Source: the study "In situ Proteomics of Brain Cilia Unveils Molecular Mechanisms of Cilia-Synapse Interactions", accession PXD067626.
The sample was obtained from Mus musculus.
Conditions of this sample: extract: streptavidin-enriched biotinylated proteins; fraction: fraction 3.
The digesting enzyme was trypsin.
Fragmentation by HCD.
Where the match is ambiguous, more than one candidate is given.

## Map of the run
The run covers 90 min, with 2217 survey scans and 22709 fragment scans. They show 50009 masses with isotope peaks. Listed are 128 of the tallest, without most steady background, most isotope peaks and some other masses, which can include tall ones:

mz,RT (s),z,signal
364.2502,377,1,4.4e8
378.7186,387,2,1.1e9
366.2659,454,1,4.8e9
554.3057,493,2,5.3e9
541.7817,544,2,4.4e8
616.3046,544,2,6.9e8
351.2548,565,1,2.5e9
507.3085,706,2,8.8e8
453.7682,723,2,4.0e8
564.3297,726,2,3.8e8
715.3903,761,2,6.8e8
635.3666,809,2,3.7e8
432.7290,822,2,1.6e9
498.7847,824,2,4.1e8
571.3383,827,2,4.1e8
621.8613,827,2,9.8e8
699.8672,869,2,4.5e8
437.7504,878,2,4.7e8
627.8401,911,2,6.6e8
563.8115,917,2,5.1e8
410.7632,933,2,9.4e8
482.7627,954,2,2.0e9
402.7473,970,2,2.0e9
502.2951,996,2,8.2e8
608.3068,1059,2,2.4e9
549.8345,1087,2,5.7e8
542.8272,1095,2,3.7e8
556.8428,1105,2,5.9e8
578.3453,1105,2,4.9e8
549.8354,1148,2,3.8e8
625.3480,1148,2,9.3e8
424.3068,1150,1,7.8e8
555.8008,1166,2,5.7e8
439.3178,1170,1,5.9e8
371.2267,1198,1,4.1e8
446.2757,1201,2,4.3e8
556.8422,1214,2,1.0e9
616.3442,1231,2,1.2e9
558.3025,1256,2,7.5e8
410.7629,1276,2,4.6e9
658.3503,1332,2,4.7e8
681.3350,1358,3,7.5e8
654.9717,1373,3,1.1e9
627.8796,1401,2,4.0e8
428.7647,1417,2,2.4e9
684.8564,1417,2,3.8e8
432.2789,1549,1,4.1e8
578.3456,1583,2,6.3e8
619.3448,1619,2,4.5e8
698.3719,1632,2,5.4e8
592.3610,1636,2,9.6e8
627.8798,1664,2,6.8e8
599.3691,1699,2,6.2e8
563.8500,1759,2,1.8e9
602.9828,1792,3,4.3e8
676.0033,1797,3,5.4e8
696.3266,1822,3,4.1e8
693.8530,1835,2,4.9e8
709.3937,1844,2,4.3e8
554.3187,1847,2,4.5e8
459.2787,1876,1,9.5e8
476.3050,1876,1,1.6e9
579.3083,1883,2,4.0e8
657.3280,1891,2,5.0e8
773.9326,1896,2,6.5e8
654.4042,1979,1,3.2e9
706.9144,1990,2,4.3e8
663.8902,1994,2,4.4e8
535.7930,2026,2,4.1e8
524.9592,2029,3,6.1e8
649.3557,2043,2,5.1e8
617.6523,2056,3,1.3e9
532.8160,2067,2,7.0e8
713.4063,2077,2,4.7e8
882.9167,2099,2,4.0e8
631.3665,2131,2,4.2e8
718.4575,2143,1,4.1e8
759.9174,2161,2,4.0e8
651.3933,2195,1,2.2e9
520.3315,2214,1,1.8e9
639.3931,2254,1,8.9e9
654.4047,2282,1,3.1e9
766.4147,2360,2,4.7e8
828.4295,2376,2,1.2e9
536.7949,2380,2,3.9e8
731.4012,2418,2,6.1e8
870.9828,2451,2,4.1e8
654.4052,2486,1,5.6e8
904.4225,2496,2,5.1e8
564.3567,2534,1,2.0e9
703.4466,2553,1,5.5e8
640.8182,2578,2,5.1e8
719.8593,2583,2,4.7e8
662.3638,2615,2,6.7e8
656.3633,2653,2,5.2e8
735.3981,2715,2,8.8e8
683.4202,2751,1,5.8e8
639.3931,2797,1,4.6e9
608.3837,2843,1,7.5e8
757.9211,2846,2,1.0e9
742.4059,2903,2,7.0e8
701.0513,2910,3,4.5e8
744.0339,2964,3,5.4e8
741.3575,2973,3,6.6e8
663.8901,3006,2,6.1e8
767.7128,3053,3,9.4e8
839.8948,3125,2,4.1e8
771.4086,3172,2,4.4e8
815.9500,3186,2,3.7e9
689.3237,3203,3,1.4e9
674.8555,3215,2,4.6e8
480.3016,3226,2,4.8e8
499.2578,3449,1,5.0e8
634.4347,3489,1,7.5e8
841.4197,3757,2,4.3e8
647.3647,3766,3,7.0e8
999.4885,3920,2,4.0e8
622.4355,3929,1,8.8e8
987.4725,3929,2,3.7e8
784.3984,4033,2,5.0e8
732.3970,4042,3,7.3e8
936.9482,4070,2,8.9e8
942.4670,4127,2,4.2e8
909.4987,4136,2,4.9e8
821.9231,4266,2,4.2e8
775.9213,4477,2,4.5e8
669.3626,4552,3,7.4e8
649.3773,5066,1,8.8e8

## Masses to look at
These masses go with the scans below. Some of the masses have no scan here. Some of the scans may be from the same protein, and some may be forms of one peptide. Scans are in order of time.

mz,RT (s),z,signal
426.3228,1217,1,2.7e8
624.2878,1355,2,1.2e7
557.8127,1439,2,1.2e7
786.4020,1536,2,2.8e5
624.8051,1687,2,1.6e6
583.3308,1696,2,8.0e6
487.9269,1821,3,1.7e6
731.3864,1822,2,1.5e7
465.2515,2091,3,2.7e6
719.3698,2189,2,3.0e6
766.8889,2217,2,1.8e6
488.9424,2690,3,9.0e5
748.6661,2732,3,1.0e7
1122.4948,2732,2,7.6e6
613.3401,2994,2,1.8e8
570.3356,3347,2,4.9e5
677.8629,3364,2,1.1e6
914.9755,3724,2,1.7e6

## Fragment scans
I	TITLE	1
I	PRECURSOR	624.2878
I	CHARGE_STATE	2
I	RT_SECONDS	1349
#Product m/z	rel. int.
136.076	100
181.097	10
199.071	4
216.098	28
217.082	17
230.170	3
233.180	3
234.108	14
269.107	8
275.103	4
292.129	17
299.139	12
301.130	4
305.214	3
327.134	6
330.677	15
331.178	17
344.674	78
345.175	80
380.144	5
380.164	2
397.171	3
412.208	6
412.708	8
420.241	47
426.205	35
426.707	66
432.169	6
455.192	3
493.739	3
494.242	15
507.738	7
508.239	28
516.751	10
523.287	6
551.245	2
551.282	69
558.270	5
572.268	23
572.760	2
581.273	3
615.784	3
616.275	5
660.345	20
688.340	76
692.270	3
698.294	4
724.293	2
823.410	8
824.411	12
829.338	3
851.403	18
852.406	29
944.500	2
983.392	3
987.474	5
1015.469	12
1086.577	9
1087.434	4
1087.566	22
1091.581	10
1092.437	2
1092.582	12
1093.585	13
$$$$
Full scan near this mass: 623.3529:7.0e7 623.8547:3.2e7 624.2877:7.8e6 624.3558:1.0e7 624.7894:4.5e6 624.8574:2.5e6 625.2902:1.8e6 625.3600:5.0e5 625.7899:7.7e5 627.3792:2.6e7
Fragment assignments:
* 234.108 = y2
* 397.171 = y3
* 420.241 = b1
* 551.282 = b2
* 688.340 = b3
* 851.403 = b4
* 426.205 = b4(2+)
* 507.738 = b5(2+)
* 216.098 = y2-H2O
* 217.082 = y2-NH3
* 380.144 = y3-NH3
* 523.287 = a2
* 660.345 = a3
* 823.410 = a4
* 269.107 = internal-MH
* 292.129 = internal-YQ
* 299.139 = internal-YY-CO
* 301.130 = internal-HY
* 327.134 = internal-YY
* 432.169 = internal-MHY
* 455.192 = internal-YYQ
* 136.076 = Imm-Y
* 305.214 = tag ion
Putative peptide: [+304.2071]-DMHYYQS
Estimated confidence: good, 95%
Source protein: Ras-related GTP-binding protein A (Rraga, Q80X95) (or a close relative)

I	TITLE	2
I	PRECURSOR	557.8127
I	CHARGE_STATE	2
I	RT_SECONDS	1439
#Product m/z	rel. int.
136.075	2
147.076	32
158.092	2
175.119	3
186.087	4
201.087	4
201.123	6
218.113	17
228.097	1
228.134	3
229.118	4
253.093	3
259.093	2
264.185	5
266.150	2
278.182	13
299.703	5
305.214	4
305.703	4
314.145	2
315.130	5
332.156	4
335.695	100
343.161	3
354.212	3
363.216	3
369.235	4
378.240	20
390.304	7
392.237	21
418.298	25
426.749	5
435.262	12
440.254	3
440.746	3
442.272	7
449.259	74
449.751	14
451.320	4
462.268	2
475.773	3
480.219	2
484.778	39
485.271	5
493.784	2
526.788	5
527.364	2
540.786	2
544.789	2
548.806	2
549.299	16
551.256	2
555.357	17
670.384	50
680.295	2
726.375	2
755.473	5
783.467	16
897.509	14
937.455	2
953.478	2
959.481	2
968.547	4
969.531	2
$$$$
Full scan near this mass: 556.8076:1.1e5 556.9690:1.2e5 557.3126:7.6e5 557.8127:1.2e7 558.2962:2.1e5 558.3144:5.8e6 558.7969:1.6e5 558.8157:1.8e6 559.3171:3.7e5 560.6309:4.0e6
Fragment assignments:
* 147.076 = y1
* 218.113 = y2
* 332.156 = y3
* 418.298 = b1
* 555.357 = b2
* 670.384 = b3
* 783.467 = b4
* 392.237 = b4(2+)
* 897.509 = b5
* 449.259 = b5(2+)
* 968.547 = b6
* 484.778 = b6(2+)
* 201.087 = y2-NH3
* 314.145 = y3-H2O
* 315.130 = y3-NH3
* 680.295 = y6-NH3
* 440.254 = b5-H2O(2+)
* 440.746 = b5-NH3(2+)
* 475.773 = b6-H2O(2+)
* 390.304 = a1
* 527.364 = a2
* 755.473 = a4
* 548.806 = prec-H2O(2+)
* 549.299 = prec-NH3(2+)
* 158.092 = internal-NA-CO
* 186.087 = internal-NA
* 201.123 = internal-DI-CO
* 228.134 = internal-IN
* 229.118 = internal-DI
* 253.093 = internal-HD
* 343.161 = internal-DIN
* 480.219 = internal-HDIN
* 305.214 = tag ion
Putative peptide: [+304.2071]-LHDINAQ
Estimated confidence: firm, 99%
Source protein: AP-1 complex subunit beta-1 (Ap1b1, O35643) (or a close relative)

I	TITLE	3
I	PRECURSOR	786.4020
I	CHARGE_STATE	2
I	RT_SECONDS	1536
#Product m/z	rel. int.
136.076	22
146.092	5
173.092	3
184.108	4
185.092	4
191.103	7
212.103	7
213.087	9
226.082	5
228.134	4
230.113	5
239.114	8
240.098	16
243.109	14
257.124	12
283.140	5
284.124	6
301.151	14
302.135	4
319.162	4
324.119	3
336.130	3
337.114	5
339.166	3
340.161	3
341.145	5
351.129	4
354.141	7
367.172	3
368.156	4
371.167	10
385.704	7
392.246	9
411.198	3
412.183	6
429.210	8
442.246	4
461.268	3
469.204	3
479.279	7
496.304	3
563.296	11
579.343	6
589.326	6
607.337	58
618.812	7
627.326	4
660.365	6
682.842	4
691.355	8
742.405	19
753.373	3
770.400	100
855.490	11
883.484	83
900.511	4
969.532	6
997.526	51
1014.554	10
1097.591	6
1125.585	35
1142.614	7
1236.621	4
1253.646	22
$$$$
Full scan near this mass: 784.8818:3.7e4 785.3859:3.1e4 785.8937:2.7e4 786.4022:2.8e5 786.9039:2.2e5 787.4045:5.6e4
Fragment assignments:
* 191.103 = y2
* 319.162 = y3
* 392.246 = b1
* 479.279 = b2
* 607.337 = b3
* 770.400 = b4
* 883.484 = b5
* 997.526 = b6
* 1125.585 = b7
* 1253.646 = b8
* 173.092 = y2-H2O
* 301.151 = y3-H2O
* 302.135 = y3-NH3
* 429.210 = y4-H2O
* 461.268 = b2-H2O
* 589.326 = b3-H2O
* 753.373 = b4-NH3
* 1236.621 = b8-NH3
* 579.343 = a3
* 742.405 = a4
* 855.490 = a5
* 969.532 = a6
* 1097.591 = a7
* 212.103 = internal-QT-H2O
* 228.134 = internal-LN
* 230.113 = internal-QT
* 243.109 = internal-NQ
* 257.124 = internal-QQ
* 371.167 = internal-NQQ
* 136.076 = Imm-Y
Putative peptide: [+304.2071]-SSQYLNQQQTA
Estimated confidence: firm, 99%
Source protein: Poly(ADP-ribose) glycohydrolase (Parg, O88622)

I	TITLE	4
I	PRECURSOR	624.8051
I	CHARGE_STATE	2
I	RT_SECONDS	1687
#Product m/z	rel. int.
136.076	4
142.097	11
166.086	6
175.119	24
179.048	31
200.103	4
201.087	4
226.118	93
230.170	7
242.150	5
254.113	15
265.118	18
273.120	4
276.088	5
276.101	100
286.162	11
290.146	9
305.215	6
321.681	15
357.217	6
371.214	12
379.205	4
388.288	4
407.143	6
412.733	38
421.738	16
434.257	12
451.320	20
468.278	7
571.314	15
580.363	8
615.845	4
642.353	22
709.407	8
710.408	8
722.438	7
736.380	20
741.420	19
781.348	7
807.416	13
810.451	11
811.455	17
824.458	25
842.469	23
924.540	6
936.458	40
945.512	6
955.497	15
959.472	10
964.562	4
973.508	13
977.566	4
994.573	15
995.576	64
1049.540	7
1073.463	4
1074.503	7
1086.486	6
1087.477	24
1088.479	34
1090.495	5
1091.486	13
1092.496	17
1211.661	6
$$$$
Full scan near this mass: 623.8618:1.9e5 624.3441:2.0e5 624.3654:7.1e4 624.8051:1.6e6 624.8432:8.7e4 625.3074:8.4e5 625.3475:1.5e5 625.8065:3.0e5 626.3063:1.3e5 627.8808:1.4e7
Fragment assignments:
* 179.048 = y1
* 276.101 = y2
* 407.143 = y3
* 434.257 = b1
* 571.314 = b2
* 642.353 = b3
* 741.420 = b4
* 371.214 = b4(2+)
* 842.469 = b5
* 421.738 = b5(2+)
* 973.508 = b6
* 824.458 = b5-H2O
* 412.733 = b5-H2O(2+)
* 955.497 = b6-H2O
* 945.512 = a6
* 305.215 = tag ion
Putative peptide: [+304.2071]-EHAVTMPC[+57.0215]
Estimated confidence: firm, 99%
Source protein: Guanine nucleotide-binding protein subunit beta-5 (Gnb5, P62881)

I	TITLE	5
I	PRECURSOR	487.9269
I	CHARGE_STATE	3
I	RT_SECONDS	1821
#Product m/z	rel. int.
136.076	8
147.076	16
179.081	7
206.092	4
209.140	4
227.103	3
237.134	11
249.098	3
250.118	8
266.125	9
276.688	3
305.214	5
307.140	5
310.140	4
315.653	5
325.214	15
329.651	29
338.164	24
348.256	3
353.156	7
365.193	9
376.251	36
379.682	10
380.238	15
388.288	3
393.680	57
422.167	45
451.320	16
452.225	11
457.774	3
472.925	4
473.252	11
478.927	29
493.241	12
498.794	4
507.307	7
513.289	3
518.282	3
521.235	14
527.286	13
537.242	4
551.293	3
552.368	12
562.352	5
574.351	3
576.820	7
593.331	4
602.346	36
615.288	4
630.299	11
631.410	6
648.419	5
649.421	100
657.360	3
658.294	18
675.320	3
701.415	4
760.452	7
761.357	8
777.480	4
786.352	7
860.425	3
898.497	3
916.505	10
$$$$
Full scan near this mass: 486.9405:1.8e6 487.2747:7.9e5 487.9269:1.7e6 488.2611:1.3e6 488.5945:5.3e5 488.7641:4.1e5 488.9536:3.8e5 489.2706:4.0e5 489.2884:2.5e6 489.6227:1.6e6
Fragment assignments:
* 147.076 = y1
* 310.140 = y2
* 761.357 = y6
* 860.425 = y7
* 376.251 = b1
* 602.346 = b3
* 701.415 = b4
* 916.505 = b6
* 527.286 = b7(2+)
* 576.820 = b8(2+)
* 898.497 = b6-H2O
* 518.282 = b7-H2O(2+)
* 348.256 = a1
* 574.351 = a3
* 353.156 = internal-SQH
* 365.193 = internal-QHV
* 452.225 = internal-VSQH
* 136.076 = Imm-Y
* 305.214 = tag ion
Putative peptide: [+304.2071]-APEVSQHVYQ
Estimated confidence: firm, 99%
Source protein: AP-1 complex subunit beta-1 (Ap1b1, O35643)

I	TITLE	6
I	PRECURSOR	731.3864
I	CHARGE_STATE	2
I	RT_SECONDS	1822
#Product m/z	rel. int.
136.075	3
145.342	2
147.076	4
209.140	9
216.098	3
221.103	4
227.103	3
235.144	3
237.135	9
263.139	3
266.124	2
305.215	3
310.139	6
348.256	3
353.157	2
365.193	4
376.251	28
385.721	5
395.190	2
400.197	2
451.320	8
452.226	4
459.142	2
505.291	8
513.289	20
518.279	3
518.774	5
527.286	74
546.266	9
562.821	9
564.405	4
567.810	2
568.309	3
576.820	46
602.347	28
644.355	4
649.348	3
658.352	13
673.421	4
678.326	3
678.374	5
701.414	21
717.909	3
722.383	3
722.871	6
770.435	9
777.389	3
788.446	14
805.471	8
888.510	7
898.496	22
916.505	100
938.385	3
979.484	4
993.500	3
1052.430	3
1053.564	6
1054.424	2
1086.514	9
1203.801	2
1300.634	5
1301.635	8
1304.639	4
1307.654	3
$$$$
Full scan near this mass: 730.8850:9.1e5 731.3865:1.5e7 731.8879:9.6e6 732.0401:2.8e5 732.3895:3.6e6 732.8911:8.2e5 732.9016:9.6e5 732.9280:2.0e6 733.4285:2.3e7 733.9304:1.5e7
The same neutral mass as scan 5, at another charge and at about the same time. Shared peaks include scan 5's b1, b3, b4, b6, b7(2+), b8(2+), y1 and y2.
Fragment assignments:
* 147.076 = y1
* 310.139 = y2
* 546.266 = y4
* 1086.514 = y9
* 376.251 = b1
* 602.347 = b3
* 701.414 = b4
* 788.446 = b5
* 916.505 = b6
* 1053.564 = b7
* 527.286 = b7(2+)
* 576.820 = b8(2+)
* 658.352 = b9(2+)
* 770.435 = b5-H2O
* 898.496 = b6-H2O
* 518.279 = b7-H2O(2+)
* 518.774 = b7-NH3(2+)
* 567.810 = b8-H2O(2+)
* 568.309 = b8-NH3(2+)
* 649.348 = b9-H2O(2+)
* 348.256 = a1
* 673.421 = a4
* 888.510 = a6
* 722.383 = prec-H2O(2+)
* 722.871 = prec-NH3(2+)
* 209.140 = internal-HV-CO
* 216.098 = internal-SQ
* 227.103 = internal-PE
* 235.144 = internal-VY-CO
* 237.135 = internal-HV
* 263.139 = internal-VY
* 266.124 = internal-QH
* 353.157 = internal-SQH
* 365.193 = internal-QHV
* 400.197 = internal-HVY
* 452.226 = internal-VSQH
* 136.075 = Imm-Y
* 305.215 = tag ion
Putative peptide: [+304.2071]-APEVSQHVYQ
Estimated confidence: firm, 99%
Source protein: AP-1 complex subunit beta-1 (Ap1b1, O35643)

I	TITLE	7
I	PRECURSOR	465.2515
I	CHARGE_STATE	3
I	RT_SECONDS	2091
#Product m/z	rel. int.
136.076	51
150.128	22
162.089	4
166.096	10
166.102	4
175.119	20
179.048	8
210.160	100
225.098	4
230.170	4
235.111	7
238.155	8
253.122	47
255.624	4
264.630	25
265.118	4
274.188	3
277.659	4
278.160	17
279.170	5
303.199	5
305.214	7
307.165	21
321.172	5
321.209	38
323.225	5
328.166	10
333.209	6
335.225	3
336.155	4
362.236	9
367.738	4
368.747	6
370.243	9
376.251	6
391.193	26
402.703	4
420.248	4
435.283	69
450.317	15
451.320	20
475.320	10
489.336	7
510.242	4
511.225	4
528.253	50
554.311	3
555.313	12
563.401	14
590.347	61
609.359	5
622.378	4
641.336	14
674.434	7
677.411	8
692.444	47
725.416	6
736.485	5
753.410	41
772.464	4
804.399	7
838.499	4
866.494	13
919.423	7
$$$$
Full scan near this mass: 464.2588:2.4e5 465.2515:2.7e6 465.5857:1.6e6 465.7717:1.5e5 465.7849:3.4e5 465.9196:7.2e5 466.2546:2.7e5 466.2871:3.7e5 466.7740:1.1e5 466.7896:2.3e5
Fragment assignments:
* 175.119 = y1
* 391.193 = y3
* 528.253 = y4
* 264.630 = y4(2+)
* 641.336 = y5
* 321.172 = y5(2+)
* 804.399 = y6
* 402.703 = y6(2+)
* 919.423 = y7
* 362.236 = b1
* 475.320 = b2
* 590.347 = b3
* 753.410 = b4
* 866.494 = b5
* 510.242 = y4-H2O
* 511.225 = y4-NH3
* 255.624 = y4-H2O(2+)
* 725.416 = a4
* 838.499 = a5
* 136.076 = Imm-Y
* 305.214 = tag ion
Putative peptide: [+304.2071]-GLDYLHSER
Estimated confidence: firm, 99%
Source protein: Serine/threonine-protein kinase 25 (Stk25, Q9Z2W1)

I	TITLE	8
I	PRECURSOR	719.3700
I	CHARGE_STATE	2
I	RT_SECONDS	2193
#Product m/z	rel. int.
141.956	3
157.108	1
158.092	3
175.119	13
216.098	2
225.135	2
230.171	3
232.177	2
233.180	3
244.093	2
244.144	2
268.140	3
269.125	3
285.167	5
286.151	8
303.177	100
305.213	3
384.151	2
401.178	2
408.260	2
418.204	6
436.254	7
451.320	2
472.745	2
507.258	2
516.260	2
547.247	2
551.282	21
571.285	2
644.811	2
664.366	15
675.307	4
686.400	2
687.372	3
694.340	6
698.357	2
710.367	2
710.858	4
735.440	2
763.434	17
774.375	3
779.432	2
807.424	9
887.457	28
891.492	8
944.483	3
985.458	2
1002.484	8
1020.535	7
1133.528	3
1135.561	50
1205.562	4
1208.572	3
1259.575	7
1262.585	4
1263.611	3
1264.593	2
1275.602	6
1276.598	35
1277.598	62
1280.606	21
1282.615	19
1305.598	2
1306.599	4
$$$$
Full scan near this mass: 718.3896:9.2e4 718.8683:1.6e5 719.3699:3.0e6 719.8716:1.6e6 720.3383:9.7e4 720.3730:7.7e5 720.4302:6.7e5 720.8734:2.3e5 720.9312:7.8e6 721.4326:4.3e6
Fragment assignments:
* 175.119 = y1
* 303.177 = y2
* 418.204 = y3
* 547.247 = y4
* 675.307 = y5
* 774.375 = y6
* 887.457 = y7
* 1002.484 = y8
* 436.254 = b1
* 551.282 = b2
* 664.366 = b3
* 763.434 = b4
* 891.492 = b5
* 1020.535 = b6
* 1135.561 = b7
* 1263.611 = b8
* 157.108 = y1-H2O
* 158.092 = y1-NH3
* 285.167 = y2-H2O
* 286.151 = y2-NH3
* 401.178 = y3-NH3
* 985.458 = y8-NH3
* 408.260 = a1
* 735.440 = a4
* 710.367 = prec-H2O(2+)
* 710.858 = prec-NH3(2+)
* 216.098 = internal-DQ-CO
* 244.093 = internal-DQ
* 305.213 = tag ion
Putative peptide: [+304.2071]-MDLVQEDQR
Estimated confidence: firm, 99%
Source protein: Ras-related GTP-binding protein A (Rraga, Q80X95) (or a close relative)

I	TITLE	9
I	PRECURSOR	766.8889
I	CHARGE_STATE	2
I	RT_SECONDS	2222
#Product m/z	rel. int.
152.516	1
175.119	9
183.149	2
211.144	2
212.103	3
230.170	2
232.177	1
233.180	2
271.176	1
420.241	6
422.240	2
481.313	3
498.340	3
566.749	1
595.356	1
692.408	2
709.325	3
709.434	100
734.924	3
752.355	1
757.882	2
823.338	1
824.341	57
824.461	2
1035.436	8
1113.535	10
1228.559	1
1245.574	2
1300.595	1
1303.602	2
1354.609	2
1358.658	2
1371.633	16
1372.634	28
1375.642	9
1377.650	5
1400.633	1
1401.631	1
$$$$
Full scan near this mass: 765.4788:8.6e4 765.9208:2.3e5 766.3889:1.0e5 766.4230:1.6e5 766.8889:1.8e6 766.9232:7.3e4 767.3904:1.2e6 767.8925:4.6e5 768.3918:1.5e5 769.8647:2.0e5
Fragment assignments:
* 175.119 = y1
* 498.340 = y4
* 709.434 = y6
* 824.461 = y7
* 1113.535 = y9
* 420.241 = b1
* 824.341 = b4
* 1035.436 = b6
* 1245.574 = b8
* 1358.658 = b9
* 271.176 = y2-NH3
* 481.313 = y4-NH3
* 595.356 = y5-NH3
* 692.408 = y6-NH3
* 757.882 = prec-H2O(2+)
* 183.149 = internal-PL-CO
* 211.144 = internal-PL
* 212.103 = internal-PN
* 422.240 = internal-PNPL
Putative peptide: [+304.2071]-DC[+57.0215]EDPNPLIR
Estimated confidence: firm, 99%
Source protein: AP-1 complex subunit beta-1 (Ap1b1, O35643) (or a close relative)

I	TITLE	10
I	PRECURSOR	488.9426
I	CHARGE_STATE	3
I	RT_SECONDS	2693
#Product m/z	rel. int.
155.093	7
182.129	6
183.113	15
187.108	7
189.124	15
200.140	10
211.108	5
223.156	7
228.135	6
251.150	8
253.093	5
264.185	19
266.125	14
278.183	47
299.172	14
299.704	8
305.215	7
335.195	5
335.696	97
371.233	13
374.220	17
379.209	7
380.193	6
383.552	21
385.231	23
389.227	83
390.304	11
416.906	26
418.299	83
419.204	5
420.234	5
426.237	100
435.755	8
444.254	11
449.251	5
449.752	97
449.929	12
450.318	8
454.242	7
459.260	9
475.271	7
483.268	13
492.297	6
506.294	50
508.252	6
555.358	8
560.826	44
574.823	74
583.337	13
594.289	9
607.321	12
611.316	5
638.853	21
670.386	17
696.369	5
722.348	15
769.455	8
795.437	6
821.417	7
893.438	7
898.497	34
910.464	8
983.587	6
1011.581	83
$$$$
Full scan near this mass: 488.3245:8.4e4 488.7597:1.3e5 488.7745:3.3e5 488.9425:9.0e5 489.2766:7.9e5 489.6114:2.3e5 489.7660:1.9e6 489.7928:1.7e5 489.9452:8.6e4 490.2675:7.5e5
Fragment assignments:
* 189.124 = y2
* 454.242 = y4
* 696.369 = y6
* 795.437 = y7
* 910.464 = y8
* 418.299 = b1
* 555.358 = b2
* 278.183 = b2(2+)
* 670.386 = b3
* 335.696 = b3(2+)
* 769.455 = b4
* 385.231 = b4(2+)
* 898.497 = b5
* 449.752 = b5(2+)
* 1011.581 = b6
* 506.294 = b6(2+)
* 574.823 = b7(2+)
* 638.853 = b8(2+)
* 299.172 = y3-H2O
* 893.438 = y8-NH3
* 390.304 = a1
* 983.587 = a6
* 483.268 = prec-NH3(3+)
* 200.140 = internal-QV-CO
* 223.156 = internal-LH-CO
* 228.135 = internal-QV
* 251.150 = internal-LH
* 253.093 = internal-HD
* 266.125 = internal-HQ
* 379.209 = internal-LHQ
* 380.193 = internal-ELH
* 508.252 = internal-ELHQ
* 305.215 = tag ion
Putative peptide: [+304.2071]-LHDVELHQVA
Estimated confidence: firm, 99%
Source protein: Guanine nucleotide-binding protein subunit beta-5 (Gnb5, P62881)

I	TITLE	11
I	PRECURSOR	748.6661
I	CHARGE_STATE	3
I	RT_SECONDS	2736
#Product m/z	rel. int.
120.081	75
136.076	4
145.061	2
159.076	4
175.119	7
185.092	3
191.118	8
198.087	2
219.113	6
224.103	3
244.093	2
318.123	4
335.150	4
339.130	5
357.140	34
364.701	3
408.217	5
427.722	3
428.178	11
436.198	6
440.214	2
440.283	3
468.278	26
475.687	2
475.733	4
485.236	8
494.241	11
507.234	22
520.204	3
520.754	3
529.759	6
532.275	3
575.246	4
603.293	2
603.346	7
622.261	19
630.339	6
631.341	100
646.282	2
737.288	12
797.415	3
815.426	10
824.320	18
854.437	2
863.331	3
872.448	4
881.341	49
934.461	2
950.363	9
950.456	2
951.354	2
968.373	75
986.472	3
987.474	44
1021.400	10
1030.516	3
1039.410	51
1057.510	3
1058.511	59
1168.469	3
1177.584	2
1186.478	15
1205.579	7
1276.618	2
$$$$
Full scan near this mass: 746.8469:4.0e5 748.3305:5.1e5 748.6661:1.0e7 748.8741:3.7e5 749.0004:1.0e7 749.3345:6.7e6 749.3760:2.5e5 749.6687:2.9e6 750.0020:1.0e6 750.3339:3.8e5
Fragment assignments:
* 175.119 = y1
* 335.150 = y2
* 436.198 = y3
* 507.234 = y4
* 622.261 = y5
* 737.288 = y6
* 824.320 = y7
* 881.341 = y8
* 968.373 = y9
* 1039.410 = y10
* 520.204 = y10(2+)
* 1186.478 = y11
* 468.278 = b1
* 631.341 = b2
* 815.426 = b4
* 872.448 = b5
* 987.474 = b6
* 1058.511 = b7
* 1205.579 = b8
* 1276.618 = b9
* 318.123 = y2-NH3
* 863.331 = y8-H2O
* 950.363 = y9-H2O
* 951.354 = y9-NH3
* 475.687 = y9-H2O(2+)
* 1021.400 = y10-H2O
* 1168.469 = y11-H2O
* 797.415 = b4-H2O
* 854.437 = b5-H2O
* 440.283 = a1
* 603.346 = a2
* 1030.516 = a7
* 1177.584 = a8
* 145.061 = internal-SG
* 159.076 = internal-AS
* 185.092 = internal-PS
* 191.118 = internal-AF-CO
* 219.113 = internal-AF
* 244.093 = internal-GDA
* 357.140 = internal-PSGD
* 428.178 = internal-PSGDA
* 575.246 = internal-PSGDAF
* 120.081 = Imm-F
* 136.076 = Imm-Y
Putative peptide: [+304.2071]-YYPSGDAFASGSDDATC[+57.0215]R
Estimated confidence: firm, 99%
Source protein: Guanine nucleotide-binding protein subunit beta-5 (Gnb5, P62881)

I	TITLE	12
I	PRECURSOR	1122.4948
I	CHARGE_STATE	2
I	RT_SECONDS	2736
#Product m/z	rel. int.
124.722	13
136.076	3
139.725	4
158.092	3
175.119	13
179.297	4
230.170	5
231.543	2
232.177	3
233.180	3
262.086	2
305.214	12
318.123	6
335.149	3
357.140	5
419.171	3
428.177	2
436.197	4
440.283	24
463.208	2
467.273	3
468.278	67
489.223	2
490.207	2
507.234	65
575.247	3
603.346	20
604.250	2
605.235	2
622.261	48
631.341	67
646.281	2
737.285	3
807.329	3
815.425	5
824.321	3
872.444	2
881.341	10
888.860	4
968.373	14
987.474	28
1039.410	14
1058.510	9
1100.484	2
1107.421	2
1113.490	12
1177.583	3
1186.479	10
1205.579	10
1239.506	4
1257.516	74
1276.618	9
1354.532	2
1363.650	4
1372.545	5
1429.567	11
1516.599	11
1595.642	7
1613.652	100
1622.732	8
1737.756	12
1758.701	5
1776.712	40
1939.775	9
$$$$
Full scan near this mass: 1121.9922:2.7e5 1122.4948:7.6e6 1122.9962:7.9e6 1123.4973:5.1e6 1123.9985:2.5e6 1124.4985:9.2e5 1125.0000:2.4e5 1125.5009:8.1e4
The same neutral mass as scan 11, at another charge and at about the same time. Recurring here: scan 11's y4, y5, y6, y7, y8, y9, y10 and y11.
Fragment assignments:
* 175.119 = y1
* 335.149 = y2
* 436.197 = y3
* 507.234 = y4
* 622.261 = y5
* 737.285 = y6
* 824.321 = y7
* 881.341 = y8
* 968.373 = y9
* 1039.410 = y10
* 1186.479 = y11
* 1257.516 = y12
* 1372.545 = y13
* 1429.567 = y14
* 1516.599 = y15
* 1613.652 = y16
* 807.329 = y16(2+)
* 1776.712 = y17
* 888.860 = y17(2+)
* 468.278 = b1
* 631.341 = b2
* 815.425 = b4
* 872.444 = b5
* 987.474 = b6
* 1058.510 = b7
* 1205.579 = b8
* 1276.618 = b9
* 1363.650 = b10
* 1622.732 = b13
* 1737.756 = b14
* 158.092 = y1-NH3
* 318.123 = y2-NH3
* 419.171 = y3-NH3
* 489.223 = y4-H2O
* 490.207 = y4-NH3
* 604.250 = y5-H2O
* 605.235 = y5-NH3
* 1239.506 = y12-H2O
* 1354.532 = y13-H2O
* 1595.642 = y16-H2O
* 1758.701 = y17-H2O
* 440.283 = a1
* 603.346 = a2
* 1177.583 = a8
* 1113.490 = prec-H2O(2+)
* 262.086 = internal-TC[+57.0215]
* 357.140 = internal-PSGD
* 428.177 = internal-PSGDA
* 575.247 = internal-PSGDAF
* 136.076 = Imm-Y
* 305.214 = tag ion
Putative peptide: [+304.2071]-YYPSGDAFASGSDDATC[+57.0215]R
Estimated confidence: firm, 99%
Source protein: Guanine nucleotide-binding protein subunit beta-5 (Gnb5, P62881)

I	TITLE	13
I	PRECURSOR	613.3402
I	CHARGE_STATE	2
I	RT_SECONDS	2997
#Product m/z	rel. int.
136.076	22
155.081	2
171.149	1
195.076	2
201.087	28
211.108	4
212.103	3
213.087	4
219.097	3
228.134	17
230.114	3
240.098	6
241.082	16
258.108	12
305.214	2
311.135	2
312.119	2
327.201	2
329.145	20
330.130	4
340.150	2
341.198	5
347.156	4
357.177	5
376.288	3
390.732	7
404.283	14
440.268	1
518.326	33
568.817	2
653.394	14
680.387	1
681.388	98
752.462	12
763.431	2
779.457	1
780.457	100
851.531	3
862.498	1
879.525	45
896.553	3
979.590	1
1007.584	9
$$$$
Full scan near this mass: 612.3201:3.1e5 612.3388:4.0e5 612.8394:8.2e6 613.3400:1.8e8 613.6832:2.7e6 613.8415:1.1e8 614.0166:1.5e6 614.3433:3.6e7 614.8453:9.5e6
Fragment assignments:
* 219.097 = y2
* 347.156 = y3
* 404.283 = b1
* 518.326 = b2
* 681.388 = b3
* 780.457 = b4
* 879.525 = b5
* 1007.584 = b6
* 201.087 = y2-H2O
* 329.145 = y3-H2O
* 330.130 = y3-NH3
* 763.431 = b4-NH3
* 862.498 = b5-NH3
* 376.288 = a1
* 653.394 = a3
* 752.462 = a4
* 851.531 = a5
* 979.590 = a6
* 228.134 = internal-VQ
* 230.114 = internal-QE-CO
* 240.098 = internal-QE-H2O
* 258.108 = internal-QE
* 327.201 = internal-VVQ
* 357.177 = internal-VQE
* 136.076 = Imm-Y
* 305.214 = tag ion
Putative peptide: [+304.2071]-VNYVVQEA
Estimated confidence: firm, 99%
Source protein: AP-1 complex subunit beta-1 (Ap1b1, O35643) (or a close relative)

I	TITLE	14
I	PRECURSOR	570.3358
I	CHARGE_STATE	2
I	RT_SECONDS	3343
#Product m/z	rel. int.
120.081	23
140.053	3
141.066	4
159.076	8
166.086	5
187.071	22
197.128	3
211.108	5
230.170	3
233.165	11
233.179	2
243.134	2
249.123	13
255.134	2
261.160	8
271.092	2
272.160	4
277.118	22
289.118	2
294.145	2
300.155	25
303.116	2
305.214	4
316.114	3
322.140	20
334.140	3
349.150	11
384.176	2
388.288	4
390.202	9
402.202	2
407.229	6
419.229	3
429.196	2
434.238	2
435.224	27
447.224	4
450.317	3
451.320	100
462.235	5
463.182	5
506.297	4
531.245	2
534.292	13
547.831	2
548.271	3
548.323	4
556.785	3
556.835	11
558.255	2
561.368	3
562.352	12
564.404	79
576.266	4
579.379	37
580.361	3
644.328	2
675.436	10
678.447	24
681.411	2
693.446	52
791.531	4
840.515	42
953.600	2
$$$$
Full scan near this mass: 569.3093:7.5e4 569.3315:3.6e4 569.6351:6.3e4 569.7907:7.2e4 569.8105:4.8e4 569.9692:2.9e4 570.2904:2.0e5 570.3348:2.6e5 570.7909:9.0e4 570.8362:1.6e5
Fragment assignments:
* 451.320 = y1
* 564.404 = y2
* 693.446 = y3
* 840.515 = y4
* 953.600 = y5
* 187.071 = b2
* 300.155 = b3
* 447.224 = b4
* 576.266 = b5
* 675.436 = y3-H2O
* 558.255 = b5-H2O
* 159.076 = a2
* 272.160 = a3
* 419.229 = a4
* 548.271 = a5
* 233.165 = internal-IF-CO
* 243.134 = internal-EI
* 249.123 = internal-FE-CO
* 261.160 = internal-IF
* 277.118 = internal-FE
* 390.202 = internal-EIF
* 120.081 = Imm-F
* 305.214 = tag ion
Putative peptide: GEIFELK[+304.2071]
Estimated confidence: firm, 98%
Source protein: AP-1 complex subunit beta-1 (Ap1b1, O35643) (or a close relative)

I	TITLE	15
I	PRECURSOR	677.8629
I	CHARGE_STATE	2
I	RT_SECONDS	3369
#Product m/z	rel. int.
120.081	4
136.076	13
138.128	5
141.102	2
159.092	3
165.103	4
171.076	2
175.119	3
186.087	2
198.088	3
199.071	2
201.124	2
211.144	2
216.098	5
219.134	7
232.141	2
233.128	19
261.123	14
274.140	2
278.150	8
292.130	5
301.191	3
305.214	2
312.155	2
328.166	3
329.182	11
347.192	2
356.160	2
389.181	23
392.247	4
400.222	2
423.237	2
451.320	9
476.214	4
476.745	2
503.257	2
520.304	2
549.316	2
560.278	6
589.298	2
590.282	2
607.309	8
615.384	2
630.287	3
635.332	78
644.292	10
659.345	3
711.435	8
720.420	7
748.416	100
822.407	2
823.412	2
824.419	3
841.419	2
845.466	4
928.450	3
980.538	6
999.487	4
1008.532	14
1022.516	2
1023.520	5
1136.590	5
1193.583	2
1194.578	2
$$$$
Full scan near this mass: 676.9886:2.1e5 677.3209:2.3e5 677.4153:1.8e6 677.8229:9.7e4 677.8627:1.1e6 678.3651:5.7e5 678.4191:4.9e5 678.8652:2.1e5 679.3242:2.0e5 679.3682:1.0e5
Fragment assignments:
* 219.134 = y2
* 347.192 = y3
* 607.309 = y5
* 392.247 = b1
* 520.304 = b2
* 635.332 = b3
* 748.416 = b4
* 845.466 = b5
* 1008.532 = b6
* 1136.590 = b7
* 201.124 = y2-H2O
* 329.182 = y3-H2O
* 589.298 = y5-H2O
* 590.282 = y5-NH3
* 720.420 = a4
* 980.538 = a6
* 198.088 = internal-QS-H2O
* 211.144 = internal-LP
* 216.098 = internal-QS
* 233.128 = internal-PY-CO
* 261.123 = internal-PY
* 292.130 = internal-YQ
* 389.181 = internal-PYQ
* 476.214 = internal-PYQS
* 136.076 = Imm-Y
* 305.214 = tag ion
Putative peptide: [+304.2071]-SQDLPYQSL
Estimated confidence: firm, 99%
Source protein: Leucine-rich glioma-inactivated protein 1 (Lgi1, Q9JIA1)

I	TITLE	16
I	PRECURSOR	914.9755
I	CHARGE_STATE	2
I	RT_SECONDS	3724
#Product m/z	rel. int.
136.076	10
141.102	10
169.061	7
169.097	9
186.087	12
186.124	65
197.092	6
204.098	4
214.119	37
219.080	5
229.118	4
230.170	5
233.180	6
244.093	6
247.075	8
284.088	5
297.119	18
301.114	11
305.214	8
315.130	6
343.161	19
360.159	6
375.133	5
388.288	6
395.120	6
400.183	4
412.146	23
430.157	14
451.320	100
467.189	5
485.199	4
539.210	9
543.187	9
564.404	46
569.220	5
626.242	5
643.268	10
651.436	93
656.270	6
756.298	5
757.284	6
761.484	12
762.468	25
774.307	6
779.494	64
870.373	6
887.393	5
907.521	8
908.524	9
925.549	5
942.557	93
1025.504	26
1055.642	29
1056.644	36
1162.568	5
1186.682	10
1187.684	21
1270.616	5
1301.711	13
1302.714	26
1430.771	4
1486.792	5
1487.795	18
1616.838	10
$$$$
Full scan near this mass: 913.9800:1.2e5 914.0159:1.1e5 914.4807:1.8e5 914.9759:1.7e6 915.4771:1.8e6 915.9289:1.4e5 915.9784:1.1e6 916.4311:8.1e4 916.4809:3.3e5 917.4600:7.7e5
Fragment assignments:
* 451.320 = y1
* 564.404 = y2
* 651.436 = y3
* 779.494 = y4
* 942.557 = y5
* 1055.642 = y6
* 1186.682 = y7
* 1301.711 = y8
* 1486.792 = y10
* 214.119 = b2
* 343.161 = b3
* 400.183 = b4
* 643.268 = b6
* 774.307 = b7
* 887.393 = b8
* 761.484 = y4-H2O
* 762.468 = y4-NH3
* 197.092 = b2-NH3
* 626.242 = b6-NH3
* 756.298 = b7-H2O
* 757.284 = b7-NH3
* 870.373 = b8-NH3
* 186.124 = a2
* 186.087 = internal-GQ
* 219.080 = internal-DM-CO
* 229.118 = internal-VE
* 244.093 = internal-QD
* 247.075 = internal-DM
* 297.119 = internal-EGQ-H2O
* 301.114 = internal-GQD
* 315.130 = internal-EGQ
* 360.159 = internal-DML
* 375.133 = internal-QDM
* 430.157 = internal-EGQD
* 136.076 = Imm-Y
* 305.214 = tag ion
* 1056.644 = y6 isotope
Putative peptide: NVEGQDMLYQSLK[+304.2071]
Estimated confidence: firm, 99%
Source protein: AP-1 complex subunit beta-1 (Ap1b1, O35643) (or a close relative)

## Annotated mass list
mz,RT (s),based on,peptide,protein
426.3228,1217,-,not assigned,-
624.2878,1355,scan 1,[+304.2071]-DMHYYQS,Rraga (or a close relative)
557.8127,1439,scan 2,[+304.2071]-LHDINAQ,Ap1b1 (or a close relative)
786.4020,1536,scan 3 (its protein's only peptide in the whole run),[+304.2071]-SSQYLNQQQTA,Parg (rests on one peptide)
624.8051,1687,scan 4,[+304.2071]-EHAVTMPC[+57.0215],Gnb5
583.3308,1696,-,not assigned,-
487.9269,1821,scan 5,[+304.2071]-APEVSQHVYQ,Ap1b1
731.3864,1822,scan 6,[+304.2071]-APEVSQHVYQ,Ap1b1
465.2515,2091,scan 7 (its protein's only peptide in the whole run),[+304.2071]-GLDYLHSER,Stk25 (rests on one peptide)
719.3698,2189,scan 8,[+304.2071]-MDLVQEDQR,Rraga (or a close relative)
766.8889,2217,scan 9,[+304.2071]-DC[+57.0215]EDPNPLIR,Ap1b1 (or a close relative)
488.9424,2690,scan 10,[+304.2071]-LHDVELHQVA,Gnb5
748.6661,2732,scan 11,[+304.2071]-YYPSGDAFASGSDDATC[+57.0215]R,Gnb5
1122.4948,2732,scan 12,[+304.2071]-YYPSGDAFASGSDDATC[+57.0215]R,Gnb5
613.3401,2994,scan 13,[+304.2071]-VNYVVQEA,Ap1b1 (or a close relative)
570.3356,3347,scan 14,GEIFELK[+304.2071],Ap1b1 (or a close relative)
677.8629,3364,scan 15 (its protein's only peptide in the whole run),[+304.2071]-SQDLPYQSL,Lgi1 (rests on one peptide)
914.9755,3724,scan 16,NVEGQDMLYQSLK[+304.2071],Ap1b1 (or a close relative)

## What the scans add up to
- Scans 1 and 8: 2 peptides of Ras-related GTP-binding protein A (Rraga, Q80X95). These scans cover residues 102-108 and 129-137 of its 313 residues. Each could also come from a close relative.
- Scans 2, 5, 6, 9, 13, 14 and 16: 6 peptides of AP-1 complex subunit beta-1 (Ap1b1, O35643). These scans cover residues 13-19, 94-103, 148-154, 403-410, 886-898 and 926-935 of its 943 residues. 5 of the peptides could also come from a close relative.
- Scans 4, 10, 11 and 12: 3 peptides of Guanine nucleotide-binding protein subunit beta-5 (Gnb5, P62881). These scans cover residues 75-84, 140-147 and 289-306 of its 395 residues.